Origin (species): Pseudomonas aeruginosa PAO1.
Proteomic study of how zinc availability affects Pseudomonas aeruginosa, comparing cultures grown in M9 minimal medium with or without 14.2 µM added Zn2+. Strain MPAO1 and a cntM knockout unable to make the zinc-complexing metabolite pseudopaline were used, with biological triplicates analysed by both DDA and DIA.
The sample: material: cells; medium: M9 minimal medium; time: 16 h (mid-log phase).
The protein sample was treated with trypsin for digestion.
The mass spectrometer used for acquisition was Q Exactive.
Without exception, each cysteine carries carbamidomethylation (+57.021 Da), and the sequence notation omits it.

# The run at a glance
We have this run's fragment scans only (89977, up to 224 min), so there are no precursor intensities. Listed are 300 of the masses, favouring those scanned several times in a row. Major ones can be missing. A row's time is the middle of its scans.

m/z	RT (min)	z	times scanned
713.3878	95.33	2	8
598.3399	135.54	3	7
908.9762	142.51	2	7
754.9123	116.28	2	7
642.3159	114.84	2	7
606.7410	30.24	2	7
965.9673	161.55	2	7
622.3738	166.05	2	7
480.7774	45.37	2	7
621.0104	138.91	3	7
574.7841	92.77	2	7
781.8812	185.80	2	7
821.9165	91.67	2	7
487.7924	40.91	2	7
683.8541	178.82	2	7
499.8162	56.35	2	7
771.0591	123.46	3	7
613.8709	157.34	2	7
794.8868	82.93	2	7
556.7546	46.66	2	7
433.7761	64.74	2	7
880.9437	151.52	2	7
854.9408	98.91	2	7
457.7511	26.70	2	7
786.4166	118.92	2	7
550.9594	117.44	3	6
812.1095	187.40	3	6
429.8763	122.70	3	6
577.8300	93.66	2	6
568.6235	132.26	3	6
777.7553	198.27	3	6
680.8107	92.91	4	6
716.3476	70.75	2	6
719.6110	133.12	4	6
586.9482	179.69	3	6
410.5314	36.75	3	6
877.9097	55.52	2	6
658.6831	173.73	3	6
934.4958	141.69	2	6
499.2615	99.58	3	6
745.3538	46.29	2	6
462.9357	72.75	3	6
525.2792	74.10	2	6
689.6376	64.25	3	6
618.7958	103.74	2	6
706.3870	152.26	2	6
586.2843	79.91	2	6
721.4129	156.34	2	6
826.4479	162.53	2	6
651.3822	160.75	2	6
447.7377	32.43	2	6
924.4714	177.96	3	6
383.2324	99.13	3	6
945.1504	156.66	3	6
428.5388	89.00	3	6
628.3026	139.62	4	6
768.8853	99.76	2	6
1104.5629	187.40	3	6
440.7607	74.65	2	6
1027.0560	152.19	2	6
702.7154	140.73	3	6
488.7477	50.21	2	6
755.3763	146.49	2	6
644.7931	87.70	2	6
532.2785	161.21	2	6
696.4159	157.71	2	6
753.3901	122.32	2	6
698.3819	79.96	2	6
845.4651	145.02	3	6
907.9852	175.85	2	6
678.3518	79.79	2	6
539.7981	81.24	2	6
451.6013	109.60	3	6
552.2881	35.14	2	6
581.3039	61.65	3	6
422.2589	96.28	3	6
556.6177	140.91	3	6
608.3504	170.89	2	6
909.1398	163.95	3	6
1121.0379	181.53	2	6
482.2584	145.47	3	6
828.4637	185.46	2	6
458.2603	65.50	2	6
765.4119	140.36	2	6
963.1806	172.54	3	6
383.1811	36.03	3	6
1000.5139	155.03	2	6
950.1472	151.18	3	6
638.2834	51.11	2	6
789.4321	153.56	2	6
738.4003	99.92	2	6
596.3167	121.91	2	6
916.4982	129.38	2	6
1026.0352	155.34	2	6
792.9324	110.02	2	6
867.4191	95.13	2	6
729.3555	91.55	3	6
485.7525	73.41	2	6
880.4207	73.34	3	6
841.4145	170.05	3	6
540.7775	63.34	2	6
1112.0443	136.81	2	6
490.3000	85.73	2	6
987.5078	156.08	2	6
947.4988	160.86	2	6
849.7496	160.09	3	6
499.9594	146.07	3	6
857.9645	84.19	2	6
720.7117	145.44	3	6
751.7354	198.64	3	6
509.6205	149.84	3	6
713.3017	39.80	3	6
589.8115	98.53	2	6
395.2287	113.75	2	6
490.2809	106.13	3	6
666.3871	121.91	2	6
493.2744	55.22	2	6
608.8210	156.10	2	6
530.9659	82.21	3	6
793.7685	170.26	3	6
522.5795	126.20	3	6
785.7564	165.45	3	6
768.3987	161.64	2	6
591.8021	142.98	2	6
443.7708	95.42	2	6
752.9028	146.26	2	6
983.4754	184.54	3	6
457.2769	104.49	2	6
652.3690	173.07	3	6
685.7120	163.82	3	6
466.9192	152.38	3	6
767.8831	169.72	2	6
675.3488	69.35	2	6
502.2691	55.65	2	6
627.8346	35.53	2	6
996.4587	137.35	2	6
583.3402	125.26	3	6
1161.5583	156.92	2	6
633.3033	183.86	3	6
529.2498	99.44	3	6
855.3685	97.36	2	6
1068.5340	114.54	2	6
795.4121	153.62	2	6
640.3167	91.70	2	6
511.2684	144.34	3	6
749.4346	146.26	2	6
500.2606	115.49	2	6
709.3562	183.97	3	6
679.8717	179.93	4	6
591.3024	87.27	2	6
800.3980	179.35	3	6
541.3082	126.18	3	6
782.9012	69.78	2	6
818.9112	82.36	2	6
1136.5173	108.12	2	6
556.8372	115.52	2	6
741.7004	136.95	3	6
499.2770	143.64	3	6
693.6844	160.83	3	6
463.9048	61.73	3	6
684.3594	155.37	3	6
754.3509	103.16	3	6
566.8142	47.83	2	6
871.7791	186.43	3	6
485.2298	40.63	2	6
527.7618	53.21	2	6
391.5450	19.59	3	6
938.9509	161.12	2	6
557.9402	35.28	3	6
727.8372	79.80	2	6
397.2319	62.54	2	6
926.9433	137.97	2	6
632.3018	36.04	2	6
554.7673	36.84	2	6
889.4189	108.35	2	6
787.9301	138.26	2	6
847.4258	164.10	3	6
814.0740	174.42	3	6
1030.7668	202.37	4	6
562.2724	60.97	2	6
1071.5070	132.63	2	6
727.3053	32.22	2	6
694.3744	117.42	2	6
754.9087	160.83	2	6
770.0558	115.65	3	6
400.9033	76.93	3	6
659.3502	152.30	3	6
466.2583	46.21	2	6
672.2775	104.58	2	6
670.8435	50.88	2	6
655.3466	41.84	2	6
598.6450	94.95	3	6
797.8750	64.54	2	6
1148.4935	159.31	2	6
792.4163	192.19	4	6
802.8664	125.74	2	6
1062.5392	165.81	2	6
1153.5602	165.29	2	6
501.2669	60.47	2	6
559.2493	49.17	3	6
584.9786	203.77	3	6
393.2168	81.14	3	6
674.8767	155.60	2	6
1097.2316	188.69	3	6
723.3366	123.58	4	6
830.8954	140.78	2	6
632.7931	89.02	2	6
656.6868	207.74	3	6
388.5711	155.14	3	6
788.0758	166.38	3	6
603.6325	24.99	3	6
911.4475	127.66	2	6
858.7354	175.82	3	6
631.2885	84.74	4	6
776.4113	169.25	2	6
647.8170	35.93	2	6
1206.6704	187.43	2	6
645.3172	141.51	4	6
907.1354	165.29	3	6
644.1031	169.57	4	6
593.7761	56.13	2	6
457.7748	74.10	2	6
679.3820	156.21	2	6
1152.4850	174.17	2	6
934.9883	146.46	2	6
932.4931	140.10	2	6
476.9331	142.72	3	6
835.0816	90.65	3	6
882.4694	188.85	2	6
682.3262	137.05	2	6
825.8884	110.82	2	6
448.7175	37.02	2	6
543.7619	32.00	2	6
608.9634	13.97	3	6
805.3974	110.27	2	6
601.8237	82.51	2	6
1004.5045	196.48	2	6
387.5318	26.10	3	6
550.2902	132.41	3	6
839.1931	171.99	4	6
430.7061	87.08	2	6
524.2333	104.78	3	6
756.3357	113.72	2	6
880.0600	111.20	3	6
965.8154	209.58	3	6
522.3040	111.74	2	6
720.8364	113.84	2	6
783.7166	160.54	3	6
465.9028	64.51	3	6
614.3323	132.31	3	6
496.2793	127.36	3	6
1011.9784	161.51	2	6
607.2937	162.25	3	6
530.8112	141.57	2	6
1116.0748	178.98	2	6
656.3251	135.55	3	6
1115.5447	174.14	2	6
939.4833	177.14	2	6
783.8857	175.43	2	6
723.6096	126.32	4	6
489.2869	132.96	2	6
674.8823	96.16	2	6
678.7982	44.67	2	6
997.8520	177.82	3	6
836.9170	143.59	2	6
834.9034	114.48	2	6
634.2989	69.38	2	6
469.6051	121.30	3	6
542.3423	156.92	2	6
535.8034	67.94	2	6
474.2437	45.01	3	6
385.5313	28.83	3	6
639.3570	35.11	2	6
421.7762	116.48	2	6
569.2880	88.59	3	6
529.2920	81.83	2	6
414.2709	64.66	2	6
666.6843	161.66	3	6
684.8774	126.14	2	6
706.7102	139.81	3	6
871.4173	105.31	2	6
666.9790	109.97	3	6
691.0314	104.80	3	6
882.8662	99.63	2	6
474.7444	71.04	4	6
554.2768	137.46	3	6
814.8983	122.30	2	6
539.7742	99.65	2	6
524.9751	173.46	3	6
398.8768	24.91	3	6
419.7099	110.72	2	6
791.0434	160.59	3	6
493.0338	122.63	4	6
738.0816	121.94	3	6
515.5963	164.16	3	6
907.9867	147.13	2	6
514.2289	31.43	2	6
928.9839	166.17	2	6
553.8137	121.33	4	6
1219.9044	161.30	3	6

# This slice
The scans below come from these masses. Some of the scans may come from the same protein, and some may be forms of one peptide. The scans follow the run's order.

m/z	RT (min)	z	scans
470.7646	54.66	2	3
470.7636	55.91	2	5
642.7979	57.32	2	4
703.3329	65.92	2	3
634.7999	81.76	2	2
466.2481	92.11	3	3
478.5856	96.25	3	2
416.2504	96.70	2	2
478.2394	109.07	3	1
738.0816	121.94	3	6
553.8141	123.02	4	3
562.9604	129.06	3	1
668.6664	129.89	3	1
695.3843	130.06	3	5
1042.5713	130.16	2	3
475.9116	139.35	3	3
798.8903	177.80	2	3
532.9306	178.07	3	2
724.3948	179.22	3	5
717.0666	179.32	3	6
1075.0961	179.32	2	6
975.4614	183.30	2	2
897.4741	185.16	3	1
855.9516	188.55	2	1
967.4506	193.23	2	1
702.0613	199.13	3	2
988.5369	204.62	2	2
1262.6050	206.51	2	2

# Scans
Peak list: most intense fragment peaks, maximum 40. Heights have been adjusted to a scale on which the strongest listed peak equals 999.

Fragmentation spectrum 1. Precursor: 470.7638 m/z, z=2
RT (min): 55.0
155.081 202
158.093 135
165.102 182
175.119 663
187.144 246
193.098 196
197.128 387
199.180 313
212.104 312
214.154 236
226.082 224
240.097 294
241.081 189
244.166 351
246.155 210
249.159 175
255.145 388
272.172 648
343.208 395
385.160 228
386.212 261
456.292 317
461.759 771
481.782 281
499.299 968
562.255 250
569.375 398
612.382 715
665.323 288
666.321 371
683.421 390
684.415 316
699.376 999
Ions assigned:
y1 175.119
y2 272.172
y3 386.212
y4 499.299
y5 612.382
y6 683.421
y1-NH3 158.093
y2-NH3 255.145
b2-H2O 240.097
b2-NH3 241.081
p-H2O^2 461.759
internal-NP 212.104
Sequences that fit:
  QEALLNPR (secure)

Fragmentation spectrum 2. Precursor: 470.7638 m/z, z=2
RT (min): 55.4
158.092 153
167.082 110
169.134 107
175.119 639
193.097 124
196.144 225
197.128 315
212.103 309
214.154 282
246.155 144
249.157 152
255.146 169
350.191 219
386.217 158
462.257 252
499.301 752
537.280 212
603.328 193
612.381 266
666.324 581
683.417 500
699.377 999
Same precursor as scan 1 and at about the same time. The peaks in common include scan 1's y1, y3, y4, y5 and y6.
Ions assigned:
y1 175.119
y3 386.217
y4 499.301
y5 612.381
y6 683.417
y1-NH3 158.092
y2-NH3 255.146
p-NH3^2 462.257
internal-NP 212.103
Sequences that fit:
  QEALLNPR (secure)

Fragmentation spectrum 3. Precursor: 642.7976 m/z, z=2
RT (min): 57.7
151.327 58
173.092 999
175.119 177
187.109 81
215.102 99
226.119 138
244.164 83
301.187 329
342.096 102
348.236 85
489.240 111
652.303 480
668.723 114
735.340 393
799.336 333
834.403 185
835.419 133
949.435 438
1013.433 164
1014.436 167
Ions assigned:
y1 175.119
y4 489.240
y5 652.303
y6 799.336
y8 1013.433
b2 173.092
y6-CH4SO 735.340
y7-CH4SO 834.403
y8-CH4SO 949.435
a3 244.164
internal-VD-CO 187.109
internal-VD 215.102
y8 13C 1014.436
Sequences that fit:
  TAVDVM(+15.99)YEANR (secure)

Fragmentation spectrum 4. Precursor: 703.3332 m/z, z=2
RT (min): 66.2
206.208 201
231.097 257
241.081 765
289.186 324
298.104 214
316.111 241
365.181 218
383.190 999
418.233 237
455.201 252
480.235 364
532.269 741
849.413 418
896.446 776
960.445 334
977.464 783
Ions assigned:
y3 289.186
y4 418.233
y5 532.269
y8 849.413
y9 977.464
b3 316.111
y9-NH3 960.445
y9-H2O^2 480.235
b2-H2O 241.081
b3-H2O 298.104
a2 231.097
Sequences that fit:
  EEGIQM(+15.99)GLNEAAK (secure)

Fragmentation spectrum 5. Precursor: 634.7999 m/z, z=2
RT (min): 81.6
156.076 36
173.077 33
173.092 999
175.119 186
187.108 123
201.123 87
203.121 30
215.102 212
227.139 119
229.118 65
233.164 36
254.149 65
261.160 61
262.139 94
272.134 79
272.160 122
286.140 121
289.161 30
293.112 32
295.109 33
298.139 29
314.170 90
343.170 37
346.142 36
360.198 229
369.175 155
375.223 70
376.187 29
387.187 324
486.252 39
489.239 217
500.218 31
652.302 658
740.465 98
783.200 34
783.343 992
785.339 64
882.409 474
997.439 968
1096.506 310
Against scan 3, this peptide measures about 16.00 Da lighter. Recurring here: scan 3's b2, y1, y4 and y5. Shifted by that mass: that scan's y6 to 783.343, y8 to 997.439.
Ions assigned:
y1 175.119
y2 289.161
y3 360.198
y4 489.239
y5 652.302
y6 783.343
y7 882.409
y8 997.439
y9 1096.506
b2 173.092
b3 272.160
b4 387.187
b5 486.252
y2-NH3 272.134
y3-NH3 343.170
b3-H2O 254.149
b4-H2O 369.175
internal-VD-CO 187.108
internal-VD 215.102
internal-AVD 286.140
internal-YE 293.112
internal-MY 295.109
internal-VDV 314.170
internal-DVM 346.142
Sequences that fit:
  TAVDVMYEANR (secure)

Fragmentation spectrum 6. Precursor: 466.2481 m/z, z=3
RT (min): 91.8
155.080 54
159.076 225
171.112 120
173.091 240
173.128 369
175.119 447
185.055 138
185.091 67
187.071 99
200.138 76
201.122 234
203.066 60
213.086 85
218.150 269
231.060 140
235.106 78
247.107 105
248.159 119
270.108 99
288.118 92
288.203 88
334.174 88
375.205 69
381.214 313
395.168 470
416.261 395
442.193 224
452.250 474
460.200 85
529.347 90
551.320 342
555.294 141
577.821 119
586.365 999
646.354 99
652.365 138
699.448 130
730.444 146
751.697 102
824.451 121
Ions assigned:
y2 218.150
y3 381.214
y4 452.250
y5 551.320
y6 652.365
y8 824.451
b2 159.076
b3 288.118
b5 460.200
y2-H2O 200.138
y2-NH3 201.122
b3-H2O 270.108
b5-H2O 442.193
internal-VAY 334.174
Sequences that fit:
  TGETAIATTVAYAK (secure)

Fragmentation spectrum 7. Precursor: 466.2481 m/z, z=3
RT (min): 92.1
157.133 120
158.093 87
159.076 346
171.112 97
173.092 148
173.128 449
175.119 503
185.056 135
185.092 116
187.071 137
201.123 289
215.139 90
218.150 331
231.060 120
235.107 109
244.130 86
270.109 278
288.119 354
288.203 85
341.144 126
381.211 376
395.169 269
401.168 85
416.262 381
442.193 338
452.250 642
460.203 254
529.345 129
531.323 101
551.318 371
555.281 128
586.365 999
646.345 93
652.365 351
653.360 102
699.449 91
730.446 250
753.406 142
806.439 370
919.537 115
The same precursor as scan 6 and at about the same time. Shared peaks include that scan's b2, b3, b5, y2, y3, y4, y5 and y6.
Ions assigned:
y2 218.150
y3 381.211
y4 452.250
y5 551.318
y6 652.365
y7 753.406
b2 159.076
b3 288.119
b5 460.203
y2-NH3 201.123
y8-H2O 806.439
b3-H2O 270.109
b5-H2O 442.193
b6-H2O 555.281
internal-VA 171.112
internal-TA 173.092
internal-GE 187.071
internal-AY 235.107
Sequences that fit:
  TGETAIATTVAYAK (secure)

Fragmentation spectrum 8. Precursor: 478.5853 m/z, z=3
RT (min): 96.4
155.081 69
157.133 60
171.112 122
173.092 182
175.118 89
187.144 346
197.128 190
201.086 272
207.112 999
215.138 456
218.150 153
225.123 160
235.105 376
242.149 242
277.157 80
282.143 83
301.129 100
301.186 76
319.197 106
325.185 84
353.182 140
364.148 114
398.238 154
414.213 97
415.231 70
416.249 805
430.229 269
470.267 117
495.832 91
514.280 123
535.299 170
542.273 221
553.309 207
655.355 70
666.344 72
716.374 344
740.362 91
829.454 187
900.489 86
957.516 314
Ions assigned:
y2 218.150
y3 319.197
y4 416.249
y5 553.309
y5^2 277.157
y6 716.374
y7 829.454
y7^2 415.231
y8 900.489
y9 957.516
b2 235.105
b3 364.148
y3-H2O 301.186
y4-H2O 398.238
y5-H2O 535.299
a2 207.112
internal-TA-H2O 155.081
internal-LG 171.112
internal-TA 173.092
internal-AE 201.086
internal-LGA 242.149
internal-YH 301.129
internal-LYH 414.213
Sequences that fit:
  YAELGALYHPTAK (secure)

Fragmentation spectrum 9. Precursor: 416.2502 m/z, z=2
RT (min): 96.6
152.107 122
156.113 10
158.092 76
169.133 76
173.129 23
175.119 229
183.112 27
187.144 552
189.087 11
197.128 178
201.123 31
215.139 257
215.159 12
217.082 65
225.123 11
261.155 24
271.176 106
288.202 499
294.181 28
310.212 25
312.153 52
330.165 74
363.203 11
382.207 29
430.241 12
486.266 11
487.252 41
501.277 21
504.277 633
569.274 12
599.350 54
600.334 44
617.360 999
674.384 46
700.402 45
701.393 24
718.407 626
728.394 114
Ions assigned:
y1 175.119
y2 288.202
y4 504.277
y5 617.360
y6 718.407
b2 215.139
y1-NH3 158.092
y2-NH3 271.176
y4-H2O 486.266
y4-NH3 487.252
y5-H2O 599.350
y5-NH3 600.334
y6-H2O 700.402
b2-H2O 197.128
b3-H2O 310.212
a2 187.144
internal-LS-CO 173.129
internal-LS-H2O 183.112
internal-SE-CO 189.087
internal-LS 201.123
internal-SE 217.082
internal-LSE-H2O 312.153
internal-LSE 330.165
Sequences that fit:
  LTLSELR (secure)

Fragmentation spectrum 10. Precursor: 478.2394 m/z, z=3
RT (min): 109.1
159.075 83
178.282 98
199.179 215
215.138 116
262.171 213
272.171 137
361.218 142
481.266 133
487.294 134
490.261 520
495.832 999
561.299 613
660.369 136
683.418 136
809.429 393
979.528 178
Ions assigned:
y3 361.218
y4 490.261
y5 561.299
y6 660.369
Sequences that fit:
  DSAAQAASAVAESVR (probable)

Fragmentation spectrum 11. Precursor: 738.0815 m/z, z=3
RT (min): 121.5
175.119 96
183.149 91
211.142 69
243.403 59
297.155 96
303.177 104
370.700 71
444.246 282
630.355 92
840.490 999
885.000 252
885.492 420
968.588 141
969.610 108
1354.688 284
Ions assigned:
y1 175.119
y2 303.177
y5 630.355
y7 840.490
y8 968.588
y15^2 885.000
b4 444.246
b7^2 370.700
b2-NH3 211.142
internal-PQA 297.155
Sequences that fit:
  KVTDPQAYEVLKPIVVEQR (probable)

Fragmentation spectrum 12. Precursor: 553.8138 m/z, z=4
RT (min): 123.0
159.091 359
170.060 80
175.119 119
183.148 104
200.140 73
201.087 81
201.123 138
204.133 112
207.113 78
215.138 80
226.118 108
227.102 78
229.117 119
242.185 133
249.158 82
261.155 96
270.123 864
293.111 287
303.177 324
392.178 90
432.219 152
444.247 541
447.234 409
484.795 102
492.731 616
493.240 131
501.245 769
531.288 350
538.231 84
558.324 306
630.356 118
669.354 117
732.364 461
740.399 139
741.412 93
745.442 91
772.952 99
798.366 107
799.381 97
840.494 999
The same neutral mass as scan 11, at another charge. Recurring here: that scan's b4, y1, y2, y5 and y7.
Ions assigned:
y1 175.119
y2 303.177
y3 432.219
y4 531.288
y5 630.356
y7 840.494
y8^2 484.795
b4 444.247
b6 669.354
b7 740.399
internal-YEV 392.178
Sequences that fit:
  KVTDPQAYEVLKPIVVEQR (secure)

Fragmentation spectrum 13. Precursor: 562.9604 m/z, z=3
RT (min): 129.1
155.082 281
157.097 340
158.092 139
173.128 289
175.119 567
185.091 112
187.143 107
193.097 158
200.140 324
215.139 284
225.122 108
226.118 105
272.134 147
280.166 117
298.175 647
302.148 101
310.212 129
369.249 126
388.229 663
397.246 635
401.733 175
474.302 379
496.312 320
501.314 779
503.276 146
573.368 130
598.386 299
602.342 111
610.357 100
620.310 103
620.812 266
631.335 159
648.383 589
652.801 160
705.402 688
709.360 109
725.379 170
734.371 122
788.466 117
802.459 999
Ions assigned:
y1 175.119
y3 388.229
y4 501.314
y5 648.383
y6 705.402
y7 802.459
y7^2 401.733
b2 185.091
b3 298.175
b4 397.246
b5 496.312
b6 610.357
b7 725.379
y1-NH3 158.092
y2-NH3 272.134
b3-H2O 280.166
a2 157.097
a4 369.249
internal-PG 155.082
internal-PGF 302.148
internal-PIV 310.212
Sequences that fit:
  SPIVVNDCPGFLVNR (secure)

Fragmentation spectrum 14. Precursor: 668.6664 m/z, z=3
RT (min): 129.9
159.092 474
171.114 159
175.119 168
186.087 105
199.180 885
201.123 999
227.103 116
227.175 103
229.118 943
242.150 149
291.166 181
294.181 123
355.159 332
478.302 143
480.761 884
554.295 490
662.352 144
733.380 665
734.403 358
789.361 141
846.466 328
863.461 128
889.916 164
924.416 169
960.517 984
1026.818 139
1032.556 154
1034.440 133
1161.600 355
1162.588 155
Ions assigned:
y6 662.352
y7 733.380
y8 846.466
y9 1032.556
y10 1161.600
b2 227.175
a2 199.180
immonium W 159.092
Sequences that fit:
  LIGCDNAVEWIASGKENK (probable)

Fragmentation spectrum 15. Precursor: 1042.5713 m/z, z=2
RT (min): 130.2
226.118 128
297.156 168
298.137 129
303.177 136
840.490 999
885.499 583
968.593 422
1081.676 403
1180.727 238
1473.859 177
Compared with scan 11, this peptide measures about 128.09 Da lighter. The peaks in common include scan 11's y2, y7 and y8.
Ions assigned:
y2 303.177
y7 840.490
y8 968.593
y9 1081.676
y10 1180.727
b3-H2O 298.137
internal-PQ 226.118
internal-PQA 297.156
Sequences that fit:
  VTDPQAYEVLKPIVVEQR (probable)

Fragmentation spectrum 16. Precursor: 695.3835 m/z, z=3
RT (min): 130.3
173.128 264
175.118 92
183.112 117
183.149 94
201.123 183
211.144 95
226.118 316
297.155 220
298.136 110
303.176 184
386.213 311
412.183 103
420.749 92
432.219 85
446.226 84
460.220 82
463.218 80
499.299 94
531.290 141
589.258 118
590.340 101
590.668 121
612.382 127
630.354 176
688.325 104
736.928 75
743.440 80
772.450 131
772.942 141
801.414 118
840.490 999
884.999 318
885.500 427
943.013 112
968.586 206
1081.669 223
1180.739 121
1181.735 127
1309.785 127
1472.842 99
The same neutral mass as scan 15, in a different charge state and at about the same time. Shared peaks include scan 15's y2, y7, y8, y9 and y10.
Ions assigned:
y1 175.118
y2 303.176
y3 432.219
y4 531.290
y5 630.354
y6 743.440
y7 840.490
y7^2 420.749
y8 968.586
y9 1081.669
y10 1180.739
y11 1309.785
y12 1472.842
y12^2 736.928
y13^2 772.450
y15^2 884.999
b2 201.123
b2-H2O 183.112
b3-H2O 298.136
a2 173.128
internal-PI-CO 183.149
internal-PI 211.144
internal-PQ 226.118
internal-PQA 297.155
internal-DPQA 412.183
internal-PQAY 460.220
internal-AYEV 463.218
internal-PQAYE 589.258
internal-PQAYEV 688.325
y15^2 13C 885.500
y10 13C 1181.735
Sequences that fit:
  VTDPQAYEVLKPIVVEQR (secure)

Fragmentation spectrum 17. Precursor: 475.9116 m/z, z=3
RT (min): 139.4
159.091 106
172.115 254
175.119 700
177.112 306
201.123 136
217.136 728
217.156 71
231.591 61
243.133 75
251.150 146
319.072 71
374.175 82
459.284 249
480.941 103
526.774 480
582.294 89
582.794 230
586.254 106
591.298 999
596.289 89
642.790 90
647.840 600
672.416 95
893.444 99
Ions assigned: no ion series assigned
Sequences that fit: none found

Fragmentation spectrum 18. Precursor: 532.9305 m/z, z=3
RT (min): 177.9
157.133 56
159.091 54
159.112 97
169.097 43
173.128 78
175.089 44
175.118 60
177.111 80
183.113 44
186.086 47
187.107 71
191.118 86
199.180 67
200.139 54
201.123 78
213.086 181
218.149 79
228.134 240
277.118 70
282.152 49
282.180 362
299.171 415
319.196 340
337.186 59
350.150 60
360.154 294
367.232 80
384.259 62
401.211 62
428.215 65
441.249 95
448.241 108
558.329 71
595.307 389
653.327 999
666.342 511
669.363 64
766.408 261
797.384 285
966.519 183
Ions assigned:
y2 218.149
y3 319.196
y4 448.241
y5 595.307
y6 666.342
y7 797.384
b2 228.134
b3 299.171
y2-NH3 201.123
a2 200.139
internal-NA 186.086
internal-FE 277.118
internal-MAF 350.150
internal-NAIE 428.215
Sequences that fit:
  LNAIEQMMAFETAK (secure)

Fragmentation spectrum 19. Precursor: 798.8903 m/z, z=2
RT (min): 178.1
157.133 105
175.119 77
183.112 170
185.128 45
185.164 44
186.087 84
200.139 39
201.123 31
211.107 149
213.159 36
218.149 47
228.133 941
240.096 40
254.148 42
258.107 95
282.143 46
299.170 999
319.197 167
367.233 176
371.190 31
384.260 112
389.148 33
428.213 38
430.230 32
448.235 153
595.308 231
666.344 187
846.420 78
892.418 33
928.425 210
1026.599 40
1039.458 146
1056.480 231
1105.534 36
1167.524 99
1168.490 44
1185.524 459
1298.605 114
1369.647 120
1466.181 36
The same neutral mass as scan 18, at another charge and at about the same time. Shared peaks include that scan's b2, b3, y2, y3, y4, y5 and y6.
Ions assigned:
y2 218.149
y3 319.197
y4 448.235
y5 595.308
y6 666.344
y8 928.425
y9 1056.480
y10 1185.524
y11 1298.605
y12 1369.647
b2 228.133
b3 299.170
y2-NH3 201.123
y4-H2O 430.230
y9-NH3 1039.458
y10-H2O 1167.524
y10-NH3 1168.490
b2-NH3 211.107
b3-NH3 282.143
a2 200.139
internal-AI-CO 157.133
internal-AI 185.128
internal-NA 186.087
internal-EQ-H2O 240.096
internal-EQ 258.107
internal-IEQ 371.190
internal-EQM 389.148
internal-NAIE 428.213
Sequences that fit:
  LNAIEQMMAFETAK (secure)

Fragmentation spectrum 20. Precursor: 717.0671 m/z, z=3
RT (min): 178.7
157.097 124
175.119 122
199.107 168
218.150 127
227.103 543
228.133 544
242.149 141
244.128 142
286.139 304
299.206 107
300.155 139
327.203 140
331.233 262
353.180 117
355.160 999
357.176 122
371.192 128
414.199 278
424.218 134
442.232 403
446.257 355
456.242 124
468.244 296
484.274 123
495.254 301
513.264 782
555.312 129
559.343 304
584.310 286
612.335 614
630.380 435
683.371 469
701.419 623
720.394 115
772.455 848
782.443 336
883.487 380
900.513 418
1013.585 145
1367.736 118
Ions assigned:
y2 218.150
y3 331.233
y4 446.257
y5 559.343
y6 630.380
y7 701.419
y8 772.455
y9 900.513
y10 1013.585
y13 1367.736
b2 157.097
b3 228.133
b4 327.203
b5 442.232
b6 513.264
b7 612.335
b9 782.443
y9-NH3 883.487
b5-H2O 424.218
b6-H2O 495.254
a4 299.206
internal-PE-CO 199.107
internal-PE 227.103
internal-QL 242.149
internal-AVD 286.139
internal-ALD 300.155
internal-EQL-H2O 353.180
internal-PEQ 355.160
internal-AVDA 357.176
internal-EQL 371.192
internal-PEQL 468.244
Sequences that fit:
  VGAVDAVVAPEQLQAAALDLAK (secure)

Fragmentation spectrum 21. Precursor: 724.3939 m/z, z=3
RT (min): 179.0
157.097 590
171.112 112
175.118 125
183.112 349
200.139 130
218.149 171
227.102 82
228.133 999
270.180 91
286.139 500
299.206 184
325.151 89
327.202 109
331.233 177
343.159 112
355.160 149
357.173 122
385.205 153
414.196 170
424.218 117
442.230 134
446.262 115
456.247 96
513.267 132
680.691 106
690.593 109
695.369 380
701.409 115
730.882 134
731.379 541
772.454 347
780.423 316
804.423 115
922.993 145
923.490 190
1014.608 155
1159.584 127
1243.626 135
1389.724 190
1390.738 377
Relative to scan 20, the neutral mass is about 21.98 Da heavier. The peaks in common include that scan's b4, b5, b6, y2, y3, y4, y7 and y8. Moved by the same mass: scan 20's y13 to 1389.724.
Ions assigned:
y2 218.149
y3 331.233
y4 446.262
y7 701.409
y8 772.454
y13 1389.724
y13^2 695.369
y14^2 730.882
y15^2 780.423
y18^2 922.993
b2 157.097
b3 228.133
b4 327.202
b5 442.230
b6 513.267
b5-H2O 424.218
a3 200.139
a4 299.206
internal-AV 171.112
internal-AVV 270.180
internal-AVD 286.139
internal-GAVD 343.159
internal-AVDA 357.173
internal-VDAV 385.205
y18^2 13C 923.490
Sequences that fit:
  VGAVDAVVAPEQLQAAALDLAK with a sodium ion in place of a proton (+21.982 Da); the site is not settled (probable)

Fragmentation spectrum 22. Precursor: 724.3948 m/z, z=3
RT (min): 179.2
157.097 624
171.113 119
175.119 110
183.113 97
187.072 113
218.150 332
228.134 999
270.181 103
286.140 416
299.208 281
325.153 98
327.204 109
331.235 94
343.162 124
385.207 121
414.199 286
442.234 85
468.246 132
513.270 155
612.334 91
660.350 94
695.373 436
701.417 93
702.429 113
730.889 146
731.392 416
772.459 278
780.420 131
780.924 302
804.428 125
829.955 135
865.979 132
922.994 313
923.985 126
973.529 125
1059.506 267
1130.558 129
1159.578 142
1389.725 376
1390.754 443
The same precursor as scan 21 and at about the same time. Shared peaks include scan 21's y3, y7, y8, y13, y13^2, y14^2, y15^2 and y18^2.
Ions assigned:
y2 218.150
y3 331.235
y7 701.417
y8 772.459
y13 1389.725
y13^2 695.373
y14^2 730.889
y15^2 780.420
y16^2 829.955
y18^2 922.994
b2 157.097
b3 228.134
b4 327.204
b5 442.234
b6 513.270
b7 612.334
a4 299.208
internal-AV 171.113
internal-DA 187.072
internal-AVV 270.181
internal-AVD 286.140
internal-GAVD 343.162
internal-VDAV 385.207
Sequences that fit:
  VGAVDAVVAPEQLQAAALDLAK and a sodium ion in place of a proton (+21.982 Da), position not fixed by the fragments (probable)

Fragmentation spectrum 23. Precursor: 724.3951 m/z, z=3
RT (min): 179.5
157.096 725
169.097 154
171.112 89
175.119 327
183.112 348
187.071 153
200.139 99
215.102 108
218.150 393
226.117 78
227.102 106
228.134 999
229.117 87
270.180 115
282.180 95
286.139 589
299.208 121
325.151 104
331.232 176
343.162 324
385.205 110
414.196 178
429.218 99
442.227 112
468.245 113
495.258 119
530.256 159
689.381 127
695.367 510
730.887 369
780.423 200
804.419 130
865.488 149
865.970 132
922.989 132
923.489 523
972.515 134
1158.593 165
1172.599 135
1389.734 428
Ions assigned:
y2 218.150
y3 331.232
y4 468.245
y13 1389.734
y13^2 695.367
y14^2 730.887
y15^2 780.423
y17^2 865.488
y18^2 922.989
y19^2 972.515
b2 157.096
b3 228.134
b5 442.227
b6-H2O 495.258
a3 200.139
internal-AP 169.097
internal-AV 171.112
internal-DA 187.071
internal-VD 215.102
internal-PE 227.102
internal-AVV 270.180
internal-AVD 286.139
internal-GAVD 343.162
internal-VDAV 385.205
Sequences that fit:
  VGAVDAVVAPEQLQAAALDLAK with a sodium ion in place of a proton (+21.982 Da); the site is not settled (uncertain)

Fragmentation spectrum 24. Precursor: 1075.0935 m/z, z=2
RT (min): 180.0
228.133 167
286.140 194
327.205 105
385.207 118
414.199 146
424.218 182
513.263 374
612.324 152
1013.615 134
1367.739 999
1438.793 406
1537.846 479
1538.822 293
The same neutral mass as scan 20, in a different charge state. The peaks in common include that scan's b3, b4, b6, b7 and y13.
Ions assigned:
y10 1013.615
y13 1367.739
y14 1438.793
y15 1537.846
b3 228.133
b4 327.205
b6 513.263
b7 612.324
b5-H2O 424.218
internal-AVD 286.140
internal-VDAV 385.207
Sequences that fit:
  VGAVDAVVAPEQLQAAALDLAK (probable)

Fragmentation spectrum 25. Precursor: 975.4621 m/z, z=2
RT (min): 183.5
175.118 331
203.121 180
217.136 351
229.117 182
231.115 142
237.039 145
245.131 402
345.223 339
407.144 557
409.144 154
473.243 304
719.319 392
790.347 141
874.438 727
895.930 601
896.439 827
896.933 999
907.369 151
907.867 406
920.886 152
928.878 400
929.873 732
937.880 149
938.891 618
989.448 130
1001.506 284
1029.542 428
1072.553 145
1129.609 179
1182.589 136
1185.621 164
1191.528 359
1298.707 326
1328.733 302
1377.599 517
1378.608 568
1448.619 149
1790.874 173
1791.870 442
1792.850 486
Ions assigned:
y1 175.118
y7 874.438
y10 1191.528
y11 1377.599
b2 245.131
b4 473.243
a2 217.136
y11 13C 1378.608
Sequences that fit:
  MLVEVWSDDPLSSEWR picked at isotope +1 (probable)

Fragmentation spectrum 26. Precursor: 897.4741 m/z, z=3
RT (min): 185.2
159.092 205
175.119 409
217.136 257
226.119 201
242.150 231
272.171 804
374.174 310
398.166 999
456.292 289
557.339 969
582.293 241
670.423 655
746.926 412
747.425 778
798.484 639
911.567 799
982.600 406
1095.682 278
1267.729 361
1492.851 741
Ions assigned:
y1 175.119
y2 272.171
y4 456.292
y5 557.339
y6 670.423
y7 798.484
y8 911.567
y9 982.600
y10 1095.682
y12 1267.729
y14 1492.851
y14^2 746.926
b3 374.174
a2 217.136
internal-PQ 226.119
internal-LQ 242.150
internal-PQGD 398.166
Sequences that fit:
  MIELEQEDPIPQGDLALQITALPR (secure)

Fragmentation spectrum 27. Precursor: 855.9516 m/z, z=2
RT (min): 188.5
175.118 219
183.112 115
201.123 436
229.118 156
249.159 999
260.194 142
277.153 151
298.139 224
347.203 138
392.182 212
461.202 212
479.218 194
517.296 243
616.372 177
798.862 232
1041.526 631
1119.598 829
Ions assigned:
y5 517.296
y6 616.372
y11 1119.598
b2 277.153
b3 392.182
b4 479.218
b4-H2O 461.202
a2 249.159
internal-SI-H2O 183.112
internal-SI 201.123
internal-ID 229.118
Sequences that fit:
  YIDSIGVAEFVALADK (probable)

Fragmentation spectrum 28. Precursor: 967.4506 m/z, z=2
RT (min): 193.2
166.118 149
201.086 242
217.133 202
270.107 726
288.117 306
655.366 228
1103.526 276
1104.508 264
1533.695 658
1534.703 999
Ions assigned:
y5 655.366
y9 1103.526
y13 1533.695
b2 201.086
b3 288.117
b3-H2O 270.107
y13 13C 1534.703
Sequences that fit:
  AESLPFADGEFDFVFSR (probable)

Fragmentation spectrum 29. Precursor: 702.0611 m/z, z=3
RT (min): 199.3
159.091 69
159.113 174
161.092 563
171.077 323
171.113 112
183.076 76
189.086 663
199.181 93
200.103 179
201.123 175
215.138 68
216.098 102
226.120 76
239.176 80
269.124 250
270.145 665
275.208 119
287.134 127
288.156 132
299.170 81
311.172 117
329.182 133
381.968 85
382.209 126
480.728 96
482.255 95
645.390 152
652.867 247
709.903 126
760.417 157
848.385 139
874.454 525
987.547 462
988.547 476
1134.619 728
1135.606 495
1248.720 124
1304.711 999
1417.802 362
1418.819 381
Ions assigned:
y2 275.208
y5 645.390
y6 760.417
y7 874.454
y8 987.547
y9 1134.619
y11 1304.711
y11^2 652.867
y12 1417.802
b2 189.086
b3 288.156
b2-H2O 171.077
b3-H2O 270.145
a2 161.092
internal-VA 171.113
internal-AQ 200.103
internal-SL 201.123
internal-QS 216.098
internal-AQS-H2O 269.124
internal-AQS 287.134
internal-VAQ 299.170
internal-QSL-H2O 311.172
internal-QSL 329.182
y8 13C 988.547
Sequences that fit:
  TSVAQSLIGLFLNDQELKK (secure)

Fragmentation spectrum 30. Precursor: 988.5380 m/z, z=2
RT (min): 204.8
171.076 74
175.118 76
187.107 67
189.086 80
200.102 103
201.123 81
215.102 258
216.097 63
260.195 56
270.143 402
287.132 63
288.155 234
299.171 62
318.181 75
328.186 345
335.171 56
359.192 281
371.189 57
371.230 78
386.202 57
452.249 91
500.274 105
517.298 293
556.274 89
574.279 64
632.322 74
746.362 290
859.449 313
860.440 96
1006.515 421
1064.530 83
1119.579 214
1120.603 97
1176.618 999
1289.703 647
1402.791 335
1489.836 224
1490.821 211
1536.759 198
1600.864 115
Against scan 29, the neutral mass is about 128.10 Da lighter. Shared peaks include scan 29's b2 and b3. Shifted by that mass: that scan's y5 to 517.298 (y4 here), y6 to 632.322 (y5 here), y7 to 746.362 (y6 here), y8 to 859.449 (y7 here), y9 to 1006.515 (y8 here).
Ions assigned:
y2 260.195
y4 517.298
y5 632.322
y6 746.362
y7 859.449
y8 1006.515
y10 1176.618
y11 1289.703
y12 1402.791
y13 1489.836
b2 189.086
b3 288.155
b4 359.192
b6 574.279
y3-H2O 371.230
y4-NH3 500.274
y14-NH3 1600.864
b2-H2O 171.076
b3-H2O 270.143
b6-H2O 556.274
internal-SV 187.107
internal-AQ 200.102
internal-SL 201.123
internal-QS 216.097
internal-AQS 287.132
internal-VAQ 299.171
internal-GLF 318.181
internal-QEL 371.189
internal-SVAQ 386.202
Sequences that fit:
  TSVAQSLIGLFLNDQELK (secure)

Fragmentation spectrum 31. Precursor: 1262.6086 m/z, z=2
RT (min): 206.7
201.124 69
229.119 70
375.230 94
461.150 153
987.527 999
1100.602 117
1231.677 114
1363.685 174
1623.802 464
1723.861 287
Ions assigned:
y3 375.230
y8 987.527
y9 1100.602
y10 1231.677
y13 1623.802
b2 229.119
a2 201.124
internal-TDED 461.150
Sequences that fit:
  EVTDEDIVNFMMIPLCLETVR (probable)

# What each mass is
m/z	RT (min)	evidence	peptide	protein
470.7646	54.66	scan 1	QEALLNPR	Probable transcriptional regulator (Q9HXU1)
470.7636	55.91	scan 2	QEALLNPR	Probable transcriptional regulator (Q9HXU1)
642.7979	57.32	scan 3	TAVDVM(+15.99)YEANR	fadB
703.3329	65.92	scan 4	EEGIQM(+15.99)GLNEAAK	fadB
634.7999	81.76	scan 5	TAVDVMYEANR	fadB
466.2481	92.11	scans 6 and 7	TGETAIATTVAYAK	fadB
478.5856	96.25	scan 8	YAELGALYHPTAK	fadB
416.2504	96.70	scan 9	LTLSELR	fadB
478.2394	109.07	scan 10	DSAAQAASAVAESVR	Probable transcriptional regulator (Q9HXU1)
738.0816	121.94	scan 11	KVTDPQAYEVLKPIVVEQR	fadB
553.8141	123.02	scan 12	KVTDPQAYEVLKPIVVEQR	fadB
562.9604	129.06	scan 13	SPIVVNDCPGFLVNR	fadB
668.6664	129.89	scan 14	LIGCDNAVEWIASGKENK	fadB
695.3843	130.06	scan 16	VTDPQAYEVLKPIVVEQR	fadB
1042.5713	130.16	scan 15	VTDPQAYEVLKPIVVEQR	fadB
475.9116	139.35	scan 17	not assigned	-
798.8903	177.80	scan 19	LNAIEQMMAFETAK	fadB
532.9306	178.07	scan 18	LNAIEQMMAFETAK	fadB
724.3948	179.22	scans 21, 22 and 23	VGAVDAVVAPEQLQAAALDLAK and a sodium ion in place of a proton (+21.982 Da), position not fixed by the fragments	fadB
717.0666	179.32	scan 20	VGAVDAVVAPEQLQAAALDLAK	fadB
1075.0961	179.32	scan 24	VGAVDAVVAPEQLQAAALDLAK	fadB
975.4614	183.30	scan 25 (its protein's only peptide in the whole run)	MLVEVWSDDPLSSEWR picked at isotope +1	HotDog ACOT-type domain-containing protein (Q9HTJ3) (rests on one peptide)
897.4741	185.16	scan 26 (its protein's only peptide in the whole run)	MIELEQEDPIPQGDLALQITALPR	HotDog ACOT-type domain-containing protein (Q9HTJ3) (rests on one peptide)
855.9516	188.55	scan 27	YIDSIGVAEFVALADK	fadB
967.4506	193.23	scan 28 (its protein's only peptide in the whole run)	AESLPFADGEFDFVFSR	Methyltransferase type 11 domain-containing protein (G3XCZ7) (rests on one peptide)
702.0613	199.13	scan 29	TSVAQSLIGLFLNDQELKK	fadB
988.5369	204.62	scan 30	TSVAQSLIGLFLNDQELK	fadB
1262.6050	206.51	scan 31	EVTDEDIVNFMMIPLCLETVR	fadB

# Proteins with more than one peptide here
- Scans 1, 2 and 10: 2 peptides of Probable transcriptional regulator (PA3699, Q9HXU1). These scans cover residues 8-22 and 157-164 of its 237 residues.
- Scans 3, 4, 5, 6, 7, 8, 9, 11, 12, 13, 14, 15, 16, 18, 19, 20, 21, 22, 24, 27, 29, 30 and 31: 15 peptides of Fatty acid oxidation complex subunit alpha (fadB, Q9HZJ2). These scans cover residues 35-41, 158-175, 182-203, 225-238, 284-302, 347-359, 470-483, 488-502, 570-580, 602-641 and 674-702 of its 715 residues. Scan 23 may belong here too.
- Scans 25 and 26: 2 peptides of HotDog ACOT-type domain-containing protein (PA5371, Q9HTJ3). These scans cover residues 1-24 and 93-108 of its 134 residues.